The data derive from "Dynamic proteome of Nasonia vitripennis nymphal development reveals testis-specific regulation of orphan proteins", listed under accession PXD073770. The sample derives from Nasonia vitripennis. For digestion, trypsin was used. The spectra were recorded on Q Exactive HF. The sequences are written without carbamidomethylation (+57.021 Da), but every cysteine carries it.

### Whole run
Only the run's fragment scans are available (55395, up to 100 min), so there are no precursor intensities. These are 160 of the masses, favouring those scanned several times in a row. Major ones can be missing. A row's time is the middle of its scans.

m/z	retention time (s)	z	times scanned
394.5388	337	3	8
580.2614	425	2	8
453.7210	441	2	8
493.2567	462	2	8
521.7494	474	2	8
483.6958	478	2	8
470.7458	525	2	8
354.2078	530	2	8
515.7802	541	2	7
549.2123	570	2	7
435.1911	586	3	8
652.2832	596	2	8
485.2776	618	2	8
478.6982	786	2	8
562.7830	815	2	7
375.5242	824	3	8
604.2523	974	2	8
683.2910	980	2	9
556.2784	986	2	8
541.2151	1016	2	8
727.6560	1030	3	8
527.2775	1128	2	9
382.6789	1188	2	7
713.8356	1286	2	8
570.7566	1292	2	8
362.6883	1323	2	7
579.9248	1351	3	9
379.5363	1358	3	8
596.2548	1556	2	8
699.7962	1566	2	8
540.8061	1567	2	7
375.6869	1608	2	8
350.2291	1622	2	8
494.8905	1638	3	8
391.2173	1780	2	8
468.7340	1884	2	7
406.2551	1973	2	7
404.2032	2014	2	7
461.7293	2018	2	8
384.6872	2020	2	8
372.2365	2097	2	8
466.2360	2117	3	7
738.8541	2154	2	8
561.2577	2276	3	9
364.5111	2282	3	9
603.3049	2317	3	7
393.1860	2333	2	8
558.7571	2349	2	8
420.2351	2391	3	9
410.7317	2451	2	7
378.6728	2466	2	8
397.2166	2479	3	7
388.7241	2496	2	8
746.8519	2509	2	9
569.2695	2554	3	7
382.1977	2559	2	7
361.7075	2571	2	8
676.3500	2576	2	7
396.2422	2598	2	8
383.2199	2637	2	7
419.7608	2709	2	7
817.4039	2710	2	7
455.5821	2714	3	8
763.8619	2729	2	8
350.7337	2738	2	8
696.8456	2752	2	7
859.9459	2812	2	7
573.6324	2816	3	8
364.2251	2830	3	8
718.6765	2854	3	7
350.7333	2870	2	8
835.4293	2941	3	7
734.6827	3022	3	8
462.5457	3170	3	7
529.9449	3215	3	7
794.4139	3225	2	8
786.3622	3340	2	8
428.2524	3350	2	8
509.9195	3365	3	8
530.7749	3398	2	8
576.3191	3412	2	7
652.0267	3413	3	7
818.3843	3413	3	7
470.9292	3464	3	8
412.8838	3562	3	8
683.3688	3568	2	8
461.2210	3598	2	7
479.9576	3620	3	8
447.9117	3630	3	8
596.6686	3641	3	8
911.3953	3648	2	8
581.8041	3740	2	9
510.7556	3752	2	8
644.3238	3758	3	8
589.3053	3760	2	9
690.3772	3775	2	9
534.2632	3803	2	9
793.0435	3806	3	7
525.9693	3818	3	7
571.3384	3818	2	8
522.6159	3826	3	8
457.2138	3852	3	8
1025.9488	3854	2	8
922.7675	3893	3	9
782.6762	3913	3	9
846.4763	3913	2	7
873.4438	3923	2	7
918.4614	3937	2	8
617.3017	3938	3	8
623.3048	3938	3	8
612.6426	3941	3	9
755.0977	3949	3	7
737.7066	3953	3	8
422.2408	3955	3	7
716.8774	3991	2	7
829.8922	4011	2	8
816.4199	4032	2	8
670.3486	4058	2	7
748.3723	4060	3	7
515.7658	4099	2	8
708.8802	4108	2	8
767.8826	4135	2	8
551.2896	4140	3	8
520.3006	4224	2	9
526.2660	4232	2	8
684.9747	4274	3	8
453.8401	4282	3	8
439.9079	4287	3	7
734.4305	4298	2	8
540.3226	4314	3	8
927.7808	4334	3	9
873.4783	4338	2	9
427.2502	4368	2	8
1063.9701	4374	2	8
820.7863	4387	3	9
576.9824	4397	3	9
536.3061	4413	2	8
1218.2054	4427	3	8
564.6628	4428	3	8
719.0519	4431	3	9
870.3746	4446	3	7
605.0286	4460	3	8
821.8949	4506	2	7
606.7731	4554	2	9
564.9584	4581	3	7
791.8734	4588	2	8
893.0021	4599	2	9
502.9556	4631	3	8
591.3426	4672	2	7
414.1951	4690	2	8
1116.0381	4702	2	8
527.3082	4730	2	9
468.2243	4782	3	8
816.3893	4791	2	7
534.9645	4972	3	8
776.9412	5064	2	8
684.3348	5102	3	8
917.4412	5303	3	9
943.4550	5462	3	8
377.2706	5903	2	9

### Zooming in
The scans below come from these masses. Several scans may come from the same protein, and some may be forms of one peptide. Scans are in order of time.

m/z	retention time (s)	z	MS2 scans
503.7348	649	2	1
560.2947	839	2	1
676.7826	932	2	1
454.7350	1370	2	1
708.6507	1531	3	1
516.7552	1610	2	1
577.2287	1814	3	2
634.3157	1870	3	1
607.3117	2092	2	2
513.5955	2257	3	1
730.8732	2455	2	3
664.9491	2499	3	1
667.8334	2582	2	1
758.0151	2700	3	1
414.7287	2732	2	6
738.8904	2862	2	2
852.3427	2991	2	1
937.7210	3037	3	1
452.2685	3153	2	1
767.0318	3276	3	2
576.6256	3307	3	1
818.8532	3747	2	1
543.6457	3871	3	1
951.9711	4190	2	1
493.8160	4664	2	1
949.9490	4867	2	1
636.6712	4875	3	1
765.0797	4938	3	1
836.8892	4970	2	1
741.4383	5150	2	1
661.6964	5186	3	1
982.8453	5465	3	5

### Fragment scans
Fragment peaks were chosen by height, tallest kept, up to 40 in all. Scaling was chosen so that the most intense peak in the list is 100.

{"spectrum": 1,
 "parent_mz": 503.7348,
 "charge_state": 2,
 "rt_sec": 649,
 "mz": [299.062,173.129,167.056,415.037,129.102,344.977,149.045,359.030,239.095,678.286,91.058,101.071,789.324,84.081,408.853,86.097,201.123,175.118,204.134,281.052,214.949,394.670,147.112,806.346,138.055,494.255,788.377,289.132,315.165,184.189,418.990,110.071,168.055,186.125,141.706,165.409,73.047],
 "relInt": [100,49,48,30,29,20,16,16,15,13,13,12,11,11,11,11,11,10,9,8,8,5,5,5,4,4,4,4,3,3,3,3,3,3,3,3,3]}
Fragment ions: y1 147.112 | y2 204.134 | y6 678.286 | y7 806.346 | b2 201.123 | y1-18 129.102 | y2-18 186.125 | y3-18 315.165 | y7-17 789.324 | y7-18^2 394.670 | a2 173.129 | immonium K-17 84.081 | immonium L/I 86.097 | immonium Q 101.071
Top hit: SLQCNAEGK, probability 98%
From: Laminin subunit gamma-1 (A0A7M7G9M7)

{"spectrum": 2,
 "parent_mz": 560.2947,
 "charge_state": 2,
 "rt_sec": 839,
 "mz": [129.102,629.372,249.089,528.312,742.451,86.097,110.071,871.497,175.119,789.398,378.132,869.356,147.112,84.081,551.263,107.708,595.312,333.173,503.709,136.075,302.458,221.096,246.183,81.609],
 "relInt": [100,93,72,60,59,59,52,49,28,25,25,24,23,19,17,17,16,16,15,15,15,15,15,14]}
Fragment ions: y1 147.112 | y6 629.372 | y7 742.451 | y8 871.497 | b2 249.089 | b3 378.132 | y1-18 129.102 | a2 221.096 | immonium K-17 84.081 | immonium L/I 86.097
Top hit: M(ox)TELTAGRPK, probability 90%
From: Translation initiation factor eIF2B subunit gamma (100117574, A0A7M6W5N7)

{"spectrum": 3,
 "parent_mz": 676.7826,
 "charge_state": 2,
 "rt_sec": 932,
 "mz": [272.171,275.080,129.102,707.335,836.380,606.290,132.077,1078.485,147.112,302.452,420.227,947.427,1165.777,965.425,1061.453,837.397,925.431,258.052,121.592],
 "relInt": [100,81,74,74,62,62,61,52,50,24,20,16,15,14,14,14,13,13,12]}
Fragment ions: y1 147.112 | y3 420.227 | y5 606.290 | y6 707.335 | y7 836.380 | y9 1078.485 | b2 275.080 | y1-18 129.102 | y9-17 1061.453 | b2-17 258.052
Top hit: NCNQETGECLK, probability 99%
From: Laminin subunit gamma-1 (A0A7M7G9M7)

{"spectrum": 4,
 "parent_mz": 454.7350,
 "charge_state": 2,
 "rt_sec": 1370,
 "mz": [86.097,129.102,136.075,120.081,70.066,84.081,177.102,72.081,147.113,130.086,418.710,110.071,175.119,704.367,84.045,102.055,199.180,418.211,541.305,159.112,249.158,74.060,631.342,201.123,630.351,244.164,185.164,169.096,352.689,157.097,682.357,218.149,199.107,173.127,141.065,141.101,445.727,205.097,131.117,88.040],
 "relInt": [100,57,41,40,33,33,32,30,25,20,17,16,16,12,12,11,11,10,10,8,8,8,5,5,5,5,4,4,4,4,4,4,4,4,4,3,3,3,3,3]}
Fragment ions: y1 147.113 | y5 541.305 | y6 704.367 | y6^2 352.689 | b2 205.097 | y1-18 129.102 | y1-17 130.086 | a2 177.102 | p-18^2 445.727 | internal SL-28 173.127 | internal SL 201.123 | immonium K-17 84.081 | immonium L/I 86.097 | immonium H 110.071 | immonium F 120.081 | immonium Y 136.075
Top hit: GFYGHSLK, probability 25% or other, probability 75%
From: Laminin subunit gamma-1 (A0A7M7G9M7), if the peptide is right

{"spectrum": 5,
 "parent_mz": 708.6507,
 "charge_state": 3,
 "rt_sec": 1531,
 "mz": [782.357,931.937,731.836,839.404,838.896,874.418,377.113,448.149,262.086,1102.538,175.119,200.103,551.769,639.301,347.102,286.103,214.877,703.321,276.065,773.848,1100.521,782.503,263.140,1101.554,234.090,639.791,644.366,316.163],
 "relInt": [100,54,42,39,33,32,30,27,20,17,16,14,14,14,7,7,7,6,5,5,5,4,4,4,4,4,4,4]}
Fragment ions: y1 175.119 | y11^2 639.301 | y12^2 703.321 | y13^2 731.836 | y14^2 782.357 | y15^2 838.896 | y16^2 874.418 | y17^2 931.937 | b2 262.086 | b3 377.113 | b4 448.149 | y10-17 1100.521 | y14-17^2 773.848 | a2 234.090 | internal CD 276.065 | internal CDA 347.102 | y15^2 iso1 839.404
Top hit: TCDAITGQCSCRPGVTGQR, probability 90%
From: Laminin subunit gamma-1 (A0A7M7G9M7)

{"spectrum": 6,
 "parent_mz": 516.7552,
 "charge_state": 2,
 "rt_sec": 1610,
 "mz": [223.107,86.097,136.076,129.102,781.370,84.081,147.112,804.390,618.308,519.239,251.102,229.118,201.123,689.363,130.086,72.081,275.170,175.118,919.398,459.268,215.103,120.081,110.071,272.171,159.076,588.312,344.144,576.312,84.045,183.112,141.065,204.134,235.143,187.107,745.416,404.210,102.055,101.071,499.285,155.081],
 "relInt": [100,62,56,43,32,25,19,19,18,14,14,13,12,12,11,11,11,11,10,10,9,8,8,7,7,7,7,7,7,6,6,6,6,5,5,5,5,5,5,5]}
Fragment ions: y1 175.118 | y4 459.268 | y5 588.312 | y6 689.363 | y7 804.390 | y8 919.398 | b2 229.118 | b3 344.144 | a2 201.123 | immonium E-18 84.045 | immonium L/I 86.097 | immonium E 102.055
Top hit: LDDTELNGR, probability 90%
From: RRM domain-containing protein (A0A7M7H5C1)
Further peaks fit a co-eluting peptide: SYYVDEAGK, 2+, precursor 516.23. Ions: y1 147.112 | y2 204.134 | b2 251.102 | y3 275.170 | y5 519.239 | y6 618.308 | y7 781.370

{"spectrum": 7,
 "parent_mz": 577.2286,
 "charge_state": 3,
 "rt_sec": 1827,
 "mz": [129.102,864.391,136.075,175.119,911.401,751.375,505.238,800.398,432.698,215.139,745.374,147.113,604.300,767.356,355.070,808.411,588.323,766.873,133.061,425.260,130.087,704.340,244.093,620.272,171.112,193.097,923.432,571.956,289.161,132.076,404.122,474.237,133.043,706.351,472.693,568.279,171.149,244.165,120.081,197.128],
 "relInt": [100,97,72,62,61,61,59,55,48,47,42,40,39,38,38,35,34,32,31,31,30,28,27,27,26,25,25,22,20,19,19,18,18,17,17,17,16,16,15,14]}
Fragment ions: y1 175.119 | y3 425.260 | y4 588.323 | y5 751.375 | y6 808.411 | y7 923.432 | internal CDQ 404.122 | immonium C(cam) 133.043 | immonium Y 136.075
Top hit: NCDQCEDGYYHIR, probability 99%
From: Laminin subunit gamma-1 (A0A7M7G9M7)

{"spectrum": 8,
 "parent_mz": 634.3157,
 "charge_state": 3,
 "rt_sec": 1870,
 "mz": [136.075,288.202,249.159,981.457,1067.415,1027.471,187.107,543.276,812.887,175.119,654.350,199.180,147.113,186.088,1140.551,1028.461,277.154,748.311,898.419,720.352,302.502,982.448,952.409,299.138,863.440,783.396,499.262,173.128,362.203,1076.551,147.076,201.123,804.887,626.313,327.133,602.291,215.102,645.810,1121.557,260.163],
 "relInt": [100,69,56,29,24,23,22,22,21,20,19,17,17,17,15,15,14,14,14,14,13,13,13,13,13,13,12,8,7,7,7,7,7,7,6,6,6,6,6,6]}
Fragment ions: y1 147.113 | y3 362.203 | y4 499.262 | y7 863.440 | y9 1076.551 | y12^2 720.352 | y14^2 812.887 | b2 277.154 | b14-18^2 804.887 | a2 249.159 | immonium Y 136.075
Top hit: YLANYAENVNHIHSQK, probability 90%
From: NIPSNAP domain-containing protein (100114375, A0A7M7G1Y8)
Further peaks fit a co-eluting peptide: KLEDEGPPDLR, 2+, precursor 634.83. Ions: y1 175.119 | y2 288.202 | y7 783.396 | y8 898.419 | y9 1027.471 | y10 1140.551

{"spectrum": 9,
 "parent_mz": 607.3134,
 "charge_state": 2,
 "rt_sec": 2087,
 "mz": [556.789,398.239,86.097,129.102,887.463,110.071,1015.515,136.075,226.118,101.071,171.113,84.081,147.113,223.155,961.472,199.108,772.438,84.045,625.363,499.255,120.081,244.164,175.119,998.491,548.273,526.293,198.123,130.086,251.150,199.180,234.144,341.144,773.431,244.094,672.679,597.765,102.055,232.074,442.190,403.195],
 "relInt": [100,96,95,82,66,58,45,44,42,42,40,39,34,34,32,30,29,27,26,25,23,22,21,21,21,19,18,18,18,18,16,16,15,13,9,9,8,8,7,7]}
Fragment ions: y1 147.113 | y2 244.164 | y4 398.239 | y5 526.293 | y6 625.363 | y7 772.438 | y8 887.463 | y9 1015.515 | y10^2 556.789 | b2 199.108 | b4 442.190 | y1-18 129.102 | y1-17 130.086 | y9-17 998.491 | y9-18^2 499.255 | y10-17^2 548.273 | a2 171.113 | internal PQ-28 198.123 | internal PQ 226.118 | internal QD 244.094 | internal PQD 341.144 | immonium Q-17 84.045 | immonium K-17 84.081 | immonium Q 101.071 | immonium F 120.081
Top hit: TPQDFVQPGPK, probability 99%
From: Translation initiation factor eIF2B subunit gamma (100117574, A0A7M6W5N7)

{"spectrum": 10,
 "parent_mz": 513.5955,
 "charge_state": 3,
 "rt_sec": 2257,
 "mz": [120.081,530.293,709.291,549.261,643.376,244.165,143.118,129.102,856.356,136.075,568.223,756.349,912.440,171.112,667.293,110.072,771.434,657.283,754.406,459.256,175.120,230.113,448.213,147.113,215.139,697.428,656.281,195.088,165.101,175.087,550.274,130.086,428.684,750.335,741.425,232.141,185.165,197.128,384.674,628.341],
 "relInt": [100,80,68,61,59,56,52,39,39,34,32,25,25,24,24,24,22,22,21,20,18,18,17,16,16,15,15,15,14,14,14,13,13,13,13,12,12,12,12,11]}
Fragment ions: y1 147.113 | b6 643.376 | y1-18 129.102 | y1-17 130.086 | immonium Y 136.075
Top hit: SVAKEKNIYEDDK, probability 45% or other, probability 55%
From: C2H2-type domain-containing protein (A0A7M7HH69), if the peptide is right

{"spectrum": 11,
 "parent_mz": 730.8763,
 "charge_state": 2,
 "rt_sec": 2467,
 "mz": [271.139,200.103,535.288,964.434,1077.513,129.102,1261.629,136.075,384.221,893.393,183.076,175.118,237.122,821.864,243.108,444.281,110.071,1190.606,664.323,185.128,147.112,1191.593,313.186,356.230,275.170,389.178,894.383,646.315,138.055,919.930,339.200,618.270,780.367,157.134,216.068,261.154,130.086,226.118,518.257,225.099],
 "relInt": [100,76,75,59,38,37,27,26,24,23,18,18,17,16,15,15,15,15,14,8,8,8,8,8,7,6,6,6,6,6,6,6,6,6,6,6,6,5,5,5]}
Fragment ions: y1 147.112 | y2 275.170 | y4 535.288 | y5 664.323 | y7 893.393 | y8 964.434 | y9 1077.513 | y10 1190.606 | y11 1261.629 | b2 200.103 | b3 271.139 | b4 384.221 | y1-18 129.102 | y1-17 130.086 | y4-17 518.257 | y5-18 646.315 | b2-17 183.076 | a4 356.230 | internal AL-28 157.134 | internal AL 185.128 | internal QAL 313.186 | internal PYQ 389.178 | immonium Y 136.075
Top hit: AQALLANDEPYQK, probability 99%
From: NIPSNAP domain-containing protein (100114375, A0A7M7G1Y8)

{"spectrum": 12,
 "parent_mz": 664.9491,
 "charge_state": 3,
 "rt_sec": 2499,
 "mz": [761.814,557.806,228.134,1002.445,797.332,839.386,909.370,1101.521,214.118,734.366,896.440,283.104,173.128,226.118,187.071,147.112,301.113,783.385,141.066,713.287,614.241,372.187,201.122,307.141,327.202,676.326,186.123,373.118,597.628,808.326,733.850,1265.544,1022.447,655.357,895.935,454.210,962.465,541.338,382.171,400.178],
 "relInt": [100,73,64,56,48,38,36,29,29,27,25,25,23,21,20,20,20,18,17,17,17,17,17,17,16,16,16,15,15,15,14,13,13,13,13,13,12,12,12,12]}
Fragment ions: y1 147.112 | y2 307.141 | y3 454.210 | y4 614.241 | y6 808.326 | y7 909.370 | y8 1022.447 | y10 1265.544 | y11^2 713.287 | y12^2 761.814 | y13^2 797.332 | b2 187.071 | b4 301.113 | b5 400.178 | b4-18 283.104 | b5-18 382.171 | a5 372.187 | internal GGV 214.118 | internal GVA 228.134 | internal PCD 373.118
Top hit: ADGGVAPCDQLTGHCFCK, probability 99%
From: Laminin subunit gamma-1 (A0A7M7G9M7)

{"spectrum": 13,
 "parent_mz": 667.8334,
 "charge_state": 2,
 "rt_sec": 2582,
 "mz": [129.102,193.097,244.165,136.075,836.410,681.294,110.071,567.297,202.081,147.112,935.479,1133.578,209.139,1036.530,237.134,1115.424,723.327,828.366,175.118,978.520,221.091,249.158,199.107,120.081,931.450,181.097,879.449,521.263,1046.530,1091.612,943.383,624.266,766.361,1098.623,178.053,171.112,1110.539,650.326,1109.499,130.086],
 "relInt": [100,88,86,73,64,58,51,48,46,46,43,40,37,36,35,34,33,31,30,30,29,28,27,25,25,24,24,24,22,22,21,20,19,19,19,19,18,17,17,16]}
Fragment ions: y1 147.112 | y6 723.327 | y7 836.410 | y8 935.479 | y9 1036.530 | y10 1133.578 | y10^2 567.297 | b2 202.081 | y1-18 129.102 | y1-17 130.086 | immonium F 120.081
Top hit: SNPTVINEEGFK, probability 99%
From: Laminin subunit gamma-1 (A0A7M7G9M7)
Further peaks fit a co-eluting peptide: HVVQNGMIVIPK, 2+, precursor 667.88. Ions: b2 237.134 | y2 244.165 | b7 766.361 | b8 879.449 | b9 978.520 | y10 1098.623

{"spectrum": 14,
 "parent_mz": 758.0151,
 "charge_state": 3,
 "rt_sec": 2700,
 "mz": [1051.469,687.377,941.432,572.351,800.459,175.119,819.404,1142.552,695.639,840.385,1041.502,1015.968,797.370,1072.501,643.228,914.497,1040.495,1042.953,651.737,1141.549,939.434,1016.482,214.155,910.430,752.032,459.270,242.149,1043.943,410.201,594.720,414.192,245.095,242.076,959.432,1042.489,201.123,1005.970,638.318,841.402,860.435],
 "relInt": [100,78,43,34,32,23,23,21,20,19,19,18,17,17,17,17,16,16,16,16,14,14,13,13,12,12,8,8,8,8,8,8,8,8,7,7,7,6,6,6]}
Fragment ions: y1 175.119 | y4 459.270 | y5 572.351 | y6 687.377 | y7 800.459 | y8 914.497 | y17^2 1051.469 | y17-17^2 1042.953 | internal PCR 414.192
Top hit: GIPCRPCECNNNIDLNAVR, probability 90%
From: Laminin subunit gamma-1 (A0A7M7G9M7)
Further peaks fit a co-eluting peptide: GSDLTVTSDVNYSR, 2+, precursor 757.36. Ions: y7 840.385 | y8 941.432 | y9 1040.495 | y10 1141.549

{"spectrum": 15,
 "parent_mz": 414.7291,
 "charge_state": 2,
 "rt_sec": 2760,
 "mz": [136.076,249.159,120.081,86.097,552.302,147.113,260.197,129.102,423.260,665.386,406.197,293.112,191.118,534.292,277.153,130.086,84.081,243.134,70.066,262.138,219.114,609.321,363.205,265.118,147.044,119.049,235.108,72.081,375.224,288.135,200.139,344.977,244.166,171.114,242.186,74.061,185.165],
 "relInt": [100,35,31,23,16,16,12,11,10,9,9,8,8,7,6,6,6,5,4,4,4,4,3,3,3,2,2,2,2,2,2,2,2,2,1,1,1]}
Fragment ions: none made
Top hit: unknown

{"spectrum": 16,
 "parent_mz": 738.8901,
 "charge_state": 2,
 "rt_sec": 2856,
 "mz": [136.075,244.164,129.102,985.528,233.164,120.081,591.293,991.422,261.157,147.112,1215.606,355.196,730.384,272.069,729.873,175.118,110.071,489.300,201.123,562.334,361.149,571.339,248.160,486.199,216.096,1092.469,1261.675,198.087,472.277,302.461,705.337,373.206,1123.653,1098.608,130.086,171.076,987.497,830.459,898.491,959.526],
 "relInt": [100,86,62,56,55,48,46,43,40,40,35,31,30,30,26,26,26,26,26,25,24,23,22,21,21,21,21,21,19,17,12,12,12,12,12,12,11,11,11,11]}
Fragment ions: y1 147.112 | y2 244.164 | y3 373.206 | y4 472.277 | y5 571.339 | y8 898.491 | y9 985.528 | y10 1098.608 | y11 1261.675 | b2 216.096 | y1-18 129.102 | y1-17 130.086 | y3-18 355.196 | b2-18 198.087 | b3-18 361.149 | b9-18 987.497 | b11-18 1215.606 | p-18^2 729.873 | internal LS 201.123 | immonium Y 136.075
Top hit: QSYLSNNVVVEPK, probability 99%
From: Translation initiation factor eIF2B subunit gamma (100117574, A0A7M6W5N7)

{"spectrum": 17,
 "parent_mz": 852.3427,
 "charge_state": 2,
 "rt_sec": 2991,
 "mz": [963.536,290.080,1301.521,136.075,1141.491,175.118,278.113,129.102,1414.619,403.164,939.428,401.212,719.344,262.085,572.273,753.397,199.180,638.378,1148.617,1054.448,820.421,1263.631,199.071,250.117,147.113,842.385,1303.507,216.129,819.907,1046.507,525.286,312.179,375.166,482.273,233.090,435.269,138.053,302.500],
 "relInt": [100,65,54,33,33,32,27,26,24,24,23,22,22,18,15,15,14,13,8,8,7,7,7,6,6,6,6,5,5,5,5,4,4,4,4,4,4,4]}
Fragment ions: y1 175.118 | y3 401.212 | y5 572.273 | y6 719.344 | y8 939.428 | y9 1054.448 | y10 1141.491 | y11 1301.521 | y12 1414.619 | b2 290.080 | b3 403.164 | a2 262.085 | a3 375.166 | immonium Y 136.075
Top hit: CEICSDGYFGNPER, probability 99%
From: Laminin subunit gamma-1 (A0A7M7G9M7)
Further peaks fit a co-eluting peptide: YNYDGQPIDINVHR, 2+, precursor 852.41. Ions: b2 278.113 | y2 312.179 | y4 525.286 | y6 753.397 | y8 963.536 | y10 1148.617

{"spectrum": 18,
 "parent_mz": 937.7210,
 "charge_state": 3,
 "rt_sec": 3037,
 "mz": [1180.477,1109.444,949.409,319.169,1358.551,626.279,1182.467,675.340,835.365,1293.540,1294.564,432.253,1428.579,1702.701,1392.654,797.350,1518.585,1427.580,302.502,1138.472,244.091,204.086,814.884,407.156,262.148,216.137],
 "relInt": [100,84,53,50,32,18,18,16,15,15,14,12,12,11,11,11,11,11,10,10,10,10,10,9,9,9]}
Fragment ions: y2 262.148 | y3 319.169 | y4 432.253 | y6 675.340 | y7 835.365 | y8 949.409 | y9 1109.444 | y10 1180.477 | b2 244.091 | b3 407.156 | b6 797.350 | b9 1138.472 | b11 1358.551 | b12 1518.585 | b14 1702.701
Top hit: ENYYARPEDGYCIACNCNEIGSR, probability 99%
From: Laminin subunit gamma-1 (A0A7M7G9M7)

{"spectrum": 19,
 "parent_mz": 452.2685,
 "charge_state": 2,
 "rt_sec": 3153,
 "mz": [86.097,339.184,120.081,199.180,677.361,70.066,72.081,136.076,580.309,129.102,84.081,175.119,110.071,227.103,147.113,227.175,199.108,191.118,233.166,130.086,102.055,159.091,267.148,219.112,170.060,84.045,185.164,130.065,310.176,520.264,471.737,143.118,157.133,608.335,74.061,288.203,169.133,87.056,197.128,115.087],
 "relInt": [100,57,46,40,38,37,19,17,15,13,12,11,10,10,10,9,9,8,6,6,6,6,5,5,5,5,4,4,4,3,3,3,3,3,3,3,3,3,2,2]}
Fragment ions: y1 175.119 | y2 288.203 | y4 580.309 | y5 677.361 | y5^2 339.184 | b2 227.175 | a2 199.180 | internal PE-28 199.108 | internal PE 227.103 | immonium P 70.066 | immonium E-18 84.045 | immonium L/I 86.097 | immonium E 102.055 | immonium Y 136.076
Top hit: LLPEYLR, probability 30% or other, probability 70%
From: Sulfatase N-terminal domain-containing protein (A0A7M7G7R7), if the peptide is right

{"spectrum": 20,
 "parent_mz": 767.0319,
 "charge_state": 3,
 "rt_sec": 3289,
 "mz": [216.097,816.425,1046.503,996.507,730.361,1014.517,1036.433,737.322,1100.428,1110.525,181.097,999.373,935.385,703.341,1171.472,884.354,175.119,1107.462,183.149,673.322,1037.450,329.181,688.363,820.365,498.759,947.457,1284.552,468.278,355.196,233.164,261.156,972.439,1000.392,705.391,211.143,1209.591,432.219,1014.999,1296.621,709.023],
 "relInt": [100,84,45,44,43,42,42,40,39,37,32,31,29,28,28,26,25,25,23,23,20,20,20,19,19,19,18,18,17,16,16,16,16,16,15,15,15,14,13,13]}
Fragment ions: none made
Top hit: unidentified
Several fragments fit a peptide of similar m/z: IPSAVGYQPTLATDM(ox)GTM(ox)QER, 3+, precursor 766.70. Ions: y1 175.119 | b2 211.143 | y3 432.219 | b5 468.278 | b7 688.363 | y6 737.322 | b8 816.425 | y9 1100.428 | y10 1171.472 | y11 1284.552

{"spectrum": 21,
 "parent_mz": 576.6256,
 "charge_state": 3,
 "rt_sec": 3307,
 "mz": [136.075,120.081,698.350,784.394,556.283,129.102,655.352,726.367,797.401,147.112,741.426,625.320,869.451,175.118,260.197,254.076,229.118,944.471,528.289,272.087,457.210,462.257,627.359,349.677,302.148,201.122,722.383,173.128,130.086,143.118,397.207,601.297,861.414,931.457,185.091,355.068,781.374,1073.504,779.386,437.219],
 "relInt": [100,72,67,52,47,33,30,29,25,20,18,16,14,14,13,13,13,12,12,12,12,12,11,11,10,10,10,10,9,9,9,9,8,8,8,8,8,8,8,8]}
Fragment ions: y1 147.112 | y2 260.197 | y4 462.257 | y5 625.320 | y6 726.367 | y7 797.401 | y8 944.471 | y9 1073.504 | b4 457.210 | b5 556.283 | b6 655.352 | b7 784.394 | b8 931.457 | y1-18 129.102 | y1-17 130.086 | y7-18 779.386 | a5 528.289 | a6 627.359 | internal VE-28 201.122 | internal VE 229.118 | immonium F 120.081 | immonium Y 136.075
Top hit: RNEGVVEFATYSDLK, probability 99%
From: RRM domain-containing protein (A0A7M7H5C1)

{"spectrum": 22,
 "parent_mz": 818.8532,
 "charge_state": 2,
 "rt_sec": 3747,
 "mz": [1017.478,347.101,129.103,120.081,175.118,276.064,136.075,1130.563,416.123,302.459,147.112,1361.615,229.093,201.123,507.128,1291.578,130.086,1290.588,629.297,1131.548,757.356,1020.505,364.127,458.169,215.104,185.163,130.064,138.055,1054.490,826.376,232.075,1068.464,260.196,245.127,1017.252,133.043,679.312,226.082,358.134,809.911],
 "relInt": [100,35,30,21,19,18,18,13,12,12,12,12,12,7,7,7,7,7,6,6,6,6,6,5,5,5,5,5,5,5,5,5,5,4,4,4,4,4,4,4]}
Fragment ions: y1 175.118 | y5 629.297 | y6 757.356 | y8 1017.478 | y9 1130.563 | y10 1290.588 | y11 1361.615 | b2 276.064 | b3 347.101 | b4 507.128 | y2-17 245.127 | a1 133.043 | internal AC 232.075 | immonium F 120.081 | immonium Y 136.075
Top hit: CDACLPYQYGFSR, probability 90%
From: Laminin subunit gamma-1 (A0A7M7G9M7)

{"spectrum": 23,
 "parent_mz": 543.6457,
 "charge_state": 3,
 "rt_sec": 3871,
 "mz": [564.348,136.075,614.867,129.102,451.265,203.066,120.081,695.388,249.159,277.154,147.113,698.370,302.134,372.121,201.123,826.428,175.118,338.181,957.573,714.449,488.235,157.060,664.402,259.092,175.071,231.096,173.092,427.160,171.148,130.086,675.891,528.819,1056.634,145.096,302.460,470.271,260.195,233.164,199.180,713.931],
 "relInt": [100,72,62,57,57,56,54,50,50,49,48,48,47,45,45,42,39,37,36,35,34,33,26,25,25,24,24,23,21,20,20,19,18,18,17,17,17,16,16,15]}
Fragment ions: y1 147.113 | y2 260.195 | y6 714.449 | y8 957.573 | y9 1056.634 | y9^2 528.819 | y10^2 564.348 | y11^2 614.867 | y12^2 664.402 | y13^2 713.931 | b2 203.066 | b3 302.134 | y1-18 129.102 | y1-17 130.086 | a2 175.071
Top hit: SDVVTAVDKLNLNIK, probability 99%
From: Translation initiation factor eIF2B subunit gamma (100117574, A0A7M6W5N7)

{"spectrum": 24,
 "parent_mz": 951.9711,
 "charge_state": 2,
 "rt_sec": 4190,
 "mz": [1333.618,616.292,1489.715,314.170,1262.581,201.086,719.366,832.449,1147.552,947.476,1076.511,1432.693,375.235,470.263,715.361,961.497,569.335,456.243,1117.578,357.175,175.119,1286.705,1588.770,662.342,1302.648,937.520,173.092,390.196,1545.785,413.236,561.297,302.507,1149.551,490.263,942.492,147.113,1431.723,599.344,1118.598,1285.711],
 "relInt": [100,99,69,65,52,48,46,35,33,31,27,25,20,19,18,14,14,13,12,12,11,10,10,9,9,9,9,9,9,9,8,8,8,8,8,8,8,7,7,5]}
Fragment ions: y1 175.119 | y3 375.235 | y4 490.263 | y5 561.297 | y6 662.342 | y7 719.366 | y8 832.449 | y9 947.476 | y10 1076.511 | y11 1147.552 | y12 1262.581 | y13 1333.618 | y14 1432.693 | y15 1489.715 | y16 1588.770 | b2 201.086 | b3 314.170 | b4 413.236 | b5 470.263 | b6 569.335 | a2 173.092 | internal VADA 357.175
Top hit: AEIVGVADAEDIGTADSLR picked at isotope +1, probability 90%
From: Translation initiation factor eIF2B subunit gamma (100117574, A0A7M6W5N7)

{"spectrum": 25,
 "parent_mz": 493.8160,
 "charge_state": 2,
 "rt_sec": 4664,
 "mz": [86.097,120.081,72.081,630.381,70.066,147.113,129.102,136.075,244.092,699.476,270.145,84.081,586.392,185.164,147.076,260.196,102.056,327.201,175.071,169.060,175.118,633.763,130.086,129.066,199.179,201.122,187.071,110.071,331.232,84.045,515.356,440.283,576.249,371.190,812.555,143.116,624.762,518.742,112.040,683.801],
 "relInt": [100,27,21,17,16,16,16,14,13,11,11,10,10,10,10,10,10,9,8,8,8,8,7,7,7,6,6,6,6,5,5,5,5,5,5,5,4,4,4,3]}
Fragment ions: y1 147.113 | y2 260.196 | y5 586.392 | y6 699.476 | y7 812.555 | b2 175.071 | y1-18 129.102 | y1-17 130.086 | b3-18 270.145 | a2 147.076 | internal SL 201.122 | internal LNV 327.201 | internal LLNV 440.283 | immonium V 72.081 | immonium K-17 84.081 | immonium L/I 86.097
Top hit: SSLLNVILK, probability 99%
From: Multidrug resistance-associated protein lethal(2)03659 (A0A7M7TD39)

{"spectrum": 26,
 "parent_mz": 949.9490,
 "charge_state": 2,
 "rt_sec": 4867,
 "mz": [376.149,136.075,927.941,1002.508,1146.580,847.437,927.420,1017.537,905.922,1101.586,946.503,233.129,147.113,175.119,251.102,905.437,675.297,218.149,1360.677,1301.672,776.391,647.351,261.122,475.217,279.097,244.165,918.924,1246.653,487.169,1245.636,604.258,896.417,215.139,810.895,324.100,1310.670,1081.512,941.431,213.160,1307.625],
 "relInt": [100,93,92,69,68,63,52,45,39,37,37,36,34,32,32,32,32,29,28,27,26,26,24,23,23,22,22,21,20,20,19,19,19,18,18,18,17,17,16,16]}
Fragment ions: y1 147.113 | y2 218.149 | y6 647.351 | y7 776.391 | y8 847.437 | y9 946.503 | y10 1017.537 | y11 1146.580 | y12 1245.636 | y13 1360.677 | y15^2 810.895 | b2 279.097 | b3 376.149 | a2 251.102 | p-17^2 941.431 | internal LV 213.160 | internal YP-28 233.129 | internal YP 261.122 | internal PYDV 475.217 | internal PYDVE 604.258 | internal PYDVEA 675.297 | immonium Y 136.075
Top hit: DYPYDVEAVAEGCLVAK, probability 99%
From: Sulfatase N-terminal domain-containing protein (A0A7M7G7R7)

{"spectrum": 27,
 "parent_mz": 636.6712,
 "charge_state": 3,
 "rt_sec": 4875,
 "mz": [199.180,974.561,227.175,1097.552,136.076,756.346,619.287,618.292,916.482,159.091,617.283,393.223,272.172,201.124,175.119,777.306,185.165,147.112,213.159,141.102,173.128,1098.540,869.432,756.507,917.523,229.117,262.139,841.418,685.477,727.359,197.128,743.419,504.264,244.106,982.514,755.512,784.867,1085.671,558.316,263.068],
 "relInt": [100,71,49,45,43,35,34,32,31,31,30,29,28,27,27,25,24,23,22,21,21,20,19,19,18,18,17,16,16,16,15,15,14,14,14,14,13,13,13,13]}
Fragment ions: y1 147.112 | y2 262.139 | y4 504.264 | y5 619.287 | y6 756.346 | y7 869.432 | y8 982.514 | y9 1097.552 | y12^2 727.359 | y13^2 784.867 | y14^2 841.418 | b2 227.175 | a2 199.180
Top hit: ILLDENIDLIHDIEDK, probability 99%
From: Laminin subunit gamma-1 (A0A7M7G9M7)

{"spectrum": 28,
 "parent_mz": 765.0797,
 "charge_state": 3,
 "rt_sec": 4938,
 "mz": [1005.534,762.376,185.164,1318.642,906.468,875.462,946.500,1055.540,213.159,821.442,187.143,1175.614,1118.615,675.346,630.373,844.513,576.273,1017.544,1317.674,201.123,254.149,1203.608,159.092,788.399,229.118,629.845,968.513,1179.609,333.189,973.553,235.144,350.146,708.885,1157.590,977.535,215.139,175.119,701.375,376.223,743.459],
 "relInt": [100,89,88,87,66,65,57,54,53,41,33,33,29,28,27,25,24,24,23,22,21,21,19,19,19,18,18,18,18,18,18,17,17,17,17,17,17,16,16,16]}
Fragment ions: y2 333.189 | y4 576.273 | y5 675.346 | y6 762.376 | y7 875.462 | y8 946.500 | y9 1017.544 | y11 1175.614 | b8 906.468 | b9 1005.534 | b10 1118.615 | y11-18 1157.590 | b12-18^2 629.845 | b14-17^2 701.375 | a9 977.535 | internal VL-28 185.164 | internal IS 201.123 | internal VL 213.159 | internal ID 229.118 | immonium W 159.092
Top hit: VVLHNIDDVLGTAAISVDQWK, probability 99%
From: Sulfatase N-terminal domain-containing protein (A0A7M7G7R7)

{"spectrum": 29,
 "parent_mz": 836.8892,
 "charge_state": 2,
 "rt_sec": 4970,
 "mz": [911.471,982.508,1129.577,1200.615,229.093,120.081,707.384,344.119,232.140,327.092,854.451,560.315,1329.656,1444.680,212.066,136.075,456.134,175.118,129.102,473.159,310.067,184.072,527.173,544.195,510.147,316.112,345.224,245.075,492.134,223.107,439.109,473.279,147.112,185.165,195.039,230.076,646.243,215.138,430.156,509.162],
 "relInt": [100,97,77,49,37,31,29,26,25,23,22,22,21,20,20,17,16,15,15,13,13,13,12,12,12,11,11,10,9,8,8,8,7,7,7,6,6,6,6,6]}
Fragment ions: y1 175.118 | y2 232.140 | y3 345.224 | y4 473.279 | y5 560.315 | y6 707.384 | y7 854.451 | y8 911.471 | y9 982.508 | y10 1129.577 | y11 1200.615 | y12 1329.656 | y13 1444.680 | b2 229.093 | b3 344.119 | b4 473.159 | b5 544.195 | b2-17 212.066 | b3-17 327.092 | b4-17 456.134 | b5-17 527.173 | internal ND 230.076 | internal DE 245.075 | internal DEA 316.112 | internal NDEA 430.156 | immonium F 120.081
Top hit: NNDEAFAGFFSQIGR, probability 99%
From: NIPSNAP domain-containing protein (100114375, A0A7M7G1Y8)

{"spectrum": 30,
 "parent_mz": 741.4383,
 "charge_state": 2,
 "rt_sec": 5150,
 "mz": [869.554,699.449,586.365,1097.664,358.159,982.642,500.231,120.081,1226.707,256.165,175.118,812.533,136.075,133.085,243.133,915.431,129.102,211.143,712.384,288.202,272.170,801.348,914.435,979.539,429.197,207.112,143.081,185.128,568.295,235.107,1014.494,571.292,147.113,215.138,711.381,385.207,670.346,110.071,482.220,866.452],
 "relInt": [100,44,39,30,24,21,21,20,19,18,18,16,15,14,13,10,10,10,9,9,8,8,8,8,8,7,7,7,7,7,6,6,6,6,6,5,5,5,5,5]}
Fragment ions: y1 175.118 | y2 288.202 | y5 586.365 | y6 699.449 | y7 812.533 | y8 869.554 | y9 982.642 | y10 1097.664 | y11 1226.707 | b2 143.081 | b3 256.165 | b4 385.207 | b5 500.231 | b5-18 482.220 | internal AL 185.128 | internal LE-28 215.138 | internal LE 243.133 | internal LED 358.159 | internal ALED 429.197
Top hit: AALEDIGIIGQLIR, probability 99%
From: Laminin subunit gamma-1 (A0A7M7G9M7)

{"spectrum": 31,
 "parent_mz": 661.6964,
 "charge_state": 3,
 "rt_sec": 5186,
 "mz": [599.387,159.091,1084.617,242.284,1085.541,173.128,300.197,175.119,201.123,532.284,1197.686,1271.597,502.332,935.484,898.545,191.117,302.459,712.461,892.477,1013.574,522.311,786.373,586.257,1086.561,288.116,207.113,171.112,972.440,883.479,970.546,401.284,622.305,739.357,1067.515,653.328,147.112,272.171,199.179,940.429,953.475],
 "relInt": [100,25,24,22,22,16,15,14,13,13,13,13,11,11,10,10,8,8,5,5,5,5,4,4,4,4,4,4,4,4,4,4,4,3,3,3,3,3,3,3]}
Fragment ions: y1 175.119 | y3 401.284 | y4 502.332 | y5 599.387 | y5^2 300.197 | y6 712.461 | y7 898.545 | y8 1013.574 | y9 1084.617 | y10 1197.686 | y16^2 935.484 | b2 201.123 | b7 786.373 | b10 1085.541 | b11 1271.597 | y15-17^2 883.479 | b10-18 1067.515 | a2 173.128 | internal SEA 288.116 | immonium W 159.091
Top hit: LSEATFHIADWLPTLLR, probability 99%
From: Sulfatase N-terminal domain-containing protein (A0A7M7G7R7)

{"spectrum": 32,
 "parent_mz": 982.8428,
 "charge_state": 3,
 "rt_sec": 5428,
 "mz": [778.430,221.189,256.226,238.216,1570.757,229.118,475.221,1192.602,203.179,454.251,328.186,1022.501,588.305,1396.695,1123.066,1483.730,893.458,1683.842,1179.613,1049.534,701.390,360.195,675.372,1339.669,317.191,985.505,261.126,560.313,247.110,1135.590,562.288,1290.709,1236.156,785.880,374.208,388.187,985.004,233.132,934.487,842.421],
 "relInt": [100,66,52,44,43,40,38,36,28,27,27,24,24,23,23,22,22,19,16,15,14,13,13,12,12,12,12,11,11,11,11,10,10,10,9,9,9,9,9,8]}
Fragment ions: none made
Top hit: unidentified
Several fragments fit a peptide of similar m/z: DLVM(ox)LLFETALLSSGFGLEDPQVHAAR, 3+, precursor 982.51. Ions: b2 229.118 | y3 317.191 | b3 328.186 | y4 454.251 | b4 475.221 | b5 588.305 | b6 701.390 | y7 778.430 | y8 893.458 | y9 1022.501 | y10 1135.590 | y11 1192.602 | y12 1339.669 | y13 1396.695 | y14 1483.730 | y15 1570.757 | y16 1683.842

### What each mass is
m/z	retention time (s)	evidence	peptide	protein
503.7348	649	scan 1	SLQCNAEGK	Laminin subunit gamma-1 (A0A7M7G9M7)
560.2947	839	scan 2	M(ox)TELTAGRPK	Translation initiation factor eIF2B subunit gamma (A0A7M6W5N7)
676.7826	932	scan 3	NCNQETGECLK	Laminin subunit gamma-1 (A0A7M7G9M7)
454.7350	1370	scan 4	GFYGHSLK (only a guess)	Laminin subunit gamma-1 (A0A7M7G9M7), if the peptide is right
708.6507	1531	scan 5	TCDAITGQCSCRPGVTGQR	Laminin subunit gamma-1 (A0A7M7G9M7)
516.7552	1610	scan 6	LDDTELNGR	RRM domain-containing protein (A0A7M7H5C1)
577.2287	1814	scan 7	NCDQCEDGYYHIR	Laminin subunit gamma-1 (A0A7M7G9M7)
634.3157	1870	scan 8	YLANYAENVNHIHSQK	NIPSNAP domain-containing protein (A0A7M7G1Y8)
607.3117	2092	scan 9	TPQDFVQPGPK	Translation initiation factor eIF2B subunit gamma (A0A7M6W5N7)
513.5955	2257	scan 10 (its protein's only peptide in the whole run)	SVAKEKNIYEDDK (only a guess)	C2H2-type domain-containing protein (A0A7M7HH69), if the peptide is right (rests on one peptide)
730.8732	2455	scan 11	AQALLANDEPYQK	NIPSNAP domain-containing protein (A0A7M7G1Y8)
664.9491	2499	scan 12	ADGGVAPCDQLTGHCFCK	Laminin subunit gamma-1 (A0A7M7G9M7)
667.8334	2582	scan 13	SNPTVINEEGFK	Laminin subunit gamma-1 (A0A7M7G9M7)
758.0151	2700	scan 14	GIPCRPCECNNNIDLNAVR	Laminin subunit gamma-1 (A0A7M7G9M7)
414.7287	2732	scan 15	not assigned	-
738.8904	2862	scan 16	QSYLSNNVVVEPK	Translation initiation factor eIF2B subunit gamma (A0A7M6W5N7)
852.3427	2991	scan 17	CEICSDGYFGNPER	Laminin subunit gamma-1 (A0A7M7G9M7)
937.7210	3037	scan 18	ENYYARPEDGYCIACNCNEIGSR	Laminin subunit gamma-1 (A0A7M7G9M7)
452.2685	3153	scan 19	LLPEYLR (only a guess)	Sulfatase N-terminal domain-containing protein (A0A7M7G7R7), if the peptide is right
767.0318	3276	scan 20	not assigned	-
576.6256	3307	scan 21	RNEGVVEFATYSDLK	RRM domain-containing protein (A0A7M7H5C1)
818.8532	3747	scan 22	CDACLPYQYGFSR	Laminin subunit gamma-1 (A0A7M7G9M7)
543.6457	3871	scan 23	SDVVTAVDKLNLNIK	Translation initiation factor eIF2B subunit gamma (A0A7M6W5N7)
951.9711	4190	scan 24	AEIVGVADAEDIGTADSLR picked at isotope +1	Translation initiation factor eIF2B subunit gamma (A0A7M6W5N7)
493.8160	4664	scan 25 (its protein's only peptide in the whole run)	SSLLNVILK	Multidrug resistance-associated protein lethal(2)03659 (A0A7M7TD39) (rests on one peptide)
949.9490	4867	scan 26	DYPYDVEAVAEGCLVAK	Sulfatase N-terminal domain-containing protein (A0A7M7G7R7)
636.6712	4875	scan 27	ILLDENIDLIHDIEDK	Laminin subunit gamma-1 (A0A7M7G9M7)
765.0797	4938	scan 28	VVLHNIDDVLGTAAISVDQWK	Sulfatase N-terminal domain-containing protein (A0A7M7G7R7)
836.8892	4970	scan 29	NNDEAFAGFFSQIGR	NIPSNAP domain-containing protein (A0A7M7G1Y8)
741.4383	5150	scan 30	AALEDIGIIGQLIR	Laminin subunit gamma-1 (A0A7M7G9M7)
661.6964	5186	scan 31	LSEATFHIADWLPTLLR	Sulfatase N-terminal domain-containing protein (A0A7M7G7R7)
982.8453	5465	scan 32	not assigned	-

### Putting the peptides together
- Scans 1, 3, 5, 7, 12, 13, 14, 17, 18, 22, 27 and 30: 12 peptides of Laminin subunit gamma-1 (A0A7M7G9M7). These scans cover residues 381-412, 805-848, 892-909, 916-928, 947-978, 1060-1071, 1312-1327 and 1396-1409 of its 1618 residues. Scan 4 may belong here too.
- Scans 2, 9, 16, 23 and 24: 5 peptides of Translation initiation factor eIF2B subunit gamma (100117574, A0A7M6W5N7). These scans cover residues 20-29, 65-98, 145-155 and 377-389 of its 457 residues.
- Scans 6 and 21: 2 peptides of RRM domain-containing protein (A0A7M7H5C1). These scans cover residues 164-178 and 184-192 of its 359 residues.
- Scans 8, 11 and 29: 3 peptides of NIPSNAP domain-containing protein (100114375, A0A7M7G1Y8). These scans cover residues 85-100, 137-149 and 212-226 of its 283 residues.
- Scans 26, 28 and 31: 3 peptides of Sulfatase N-terminal domain-containing protein (A0A7M7G7R7). These scans cover residues 329-345, 376-396 and 417-433 of its 545 residues. Scan 19 may belong here too.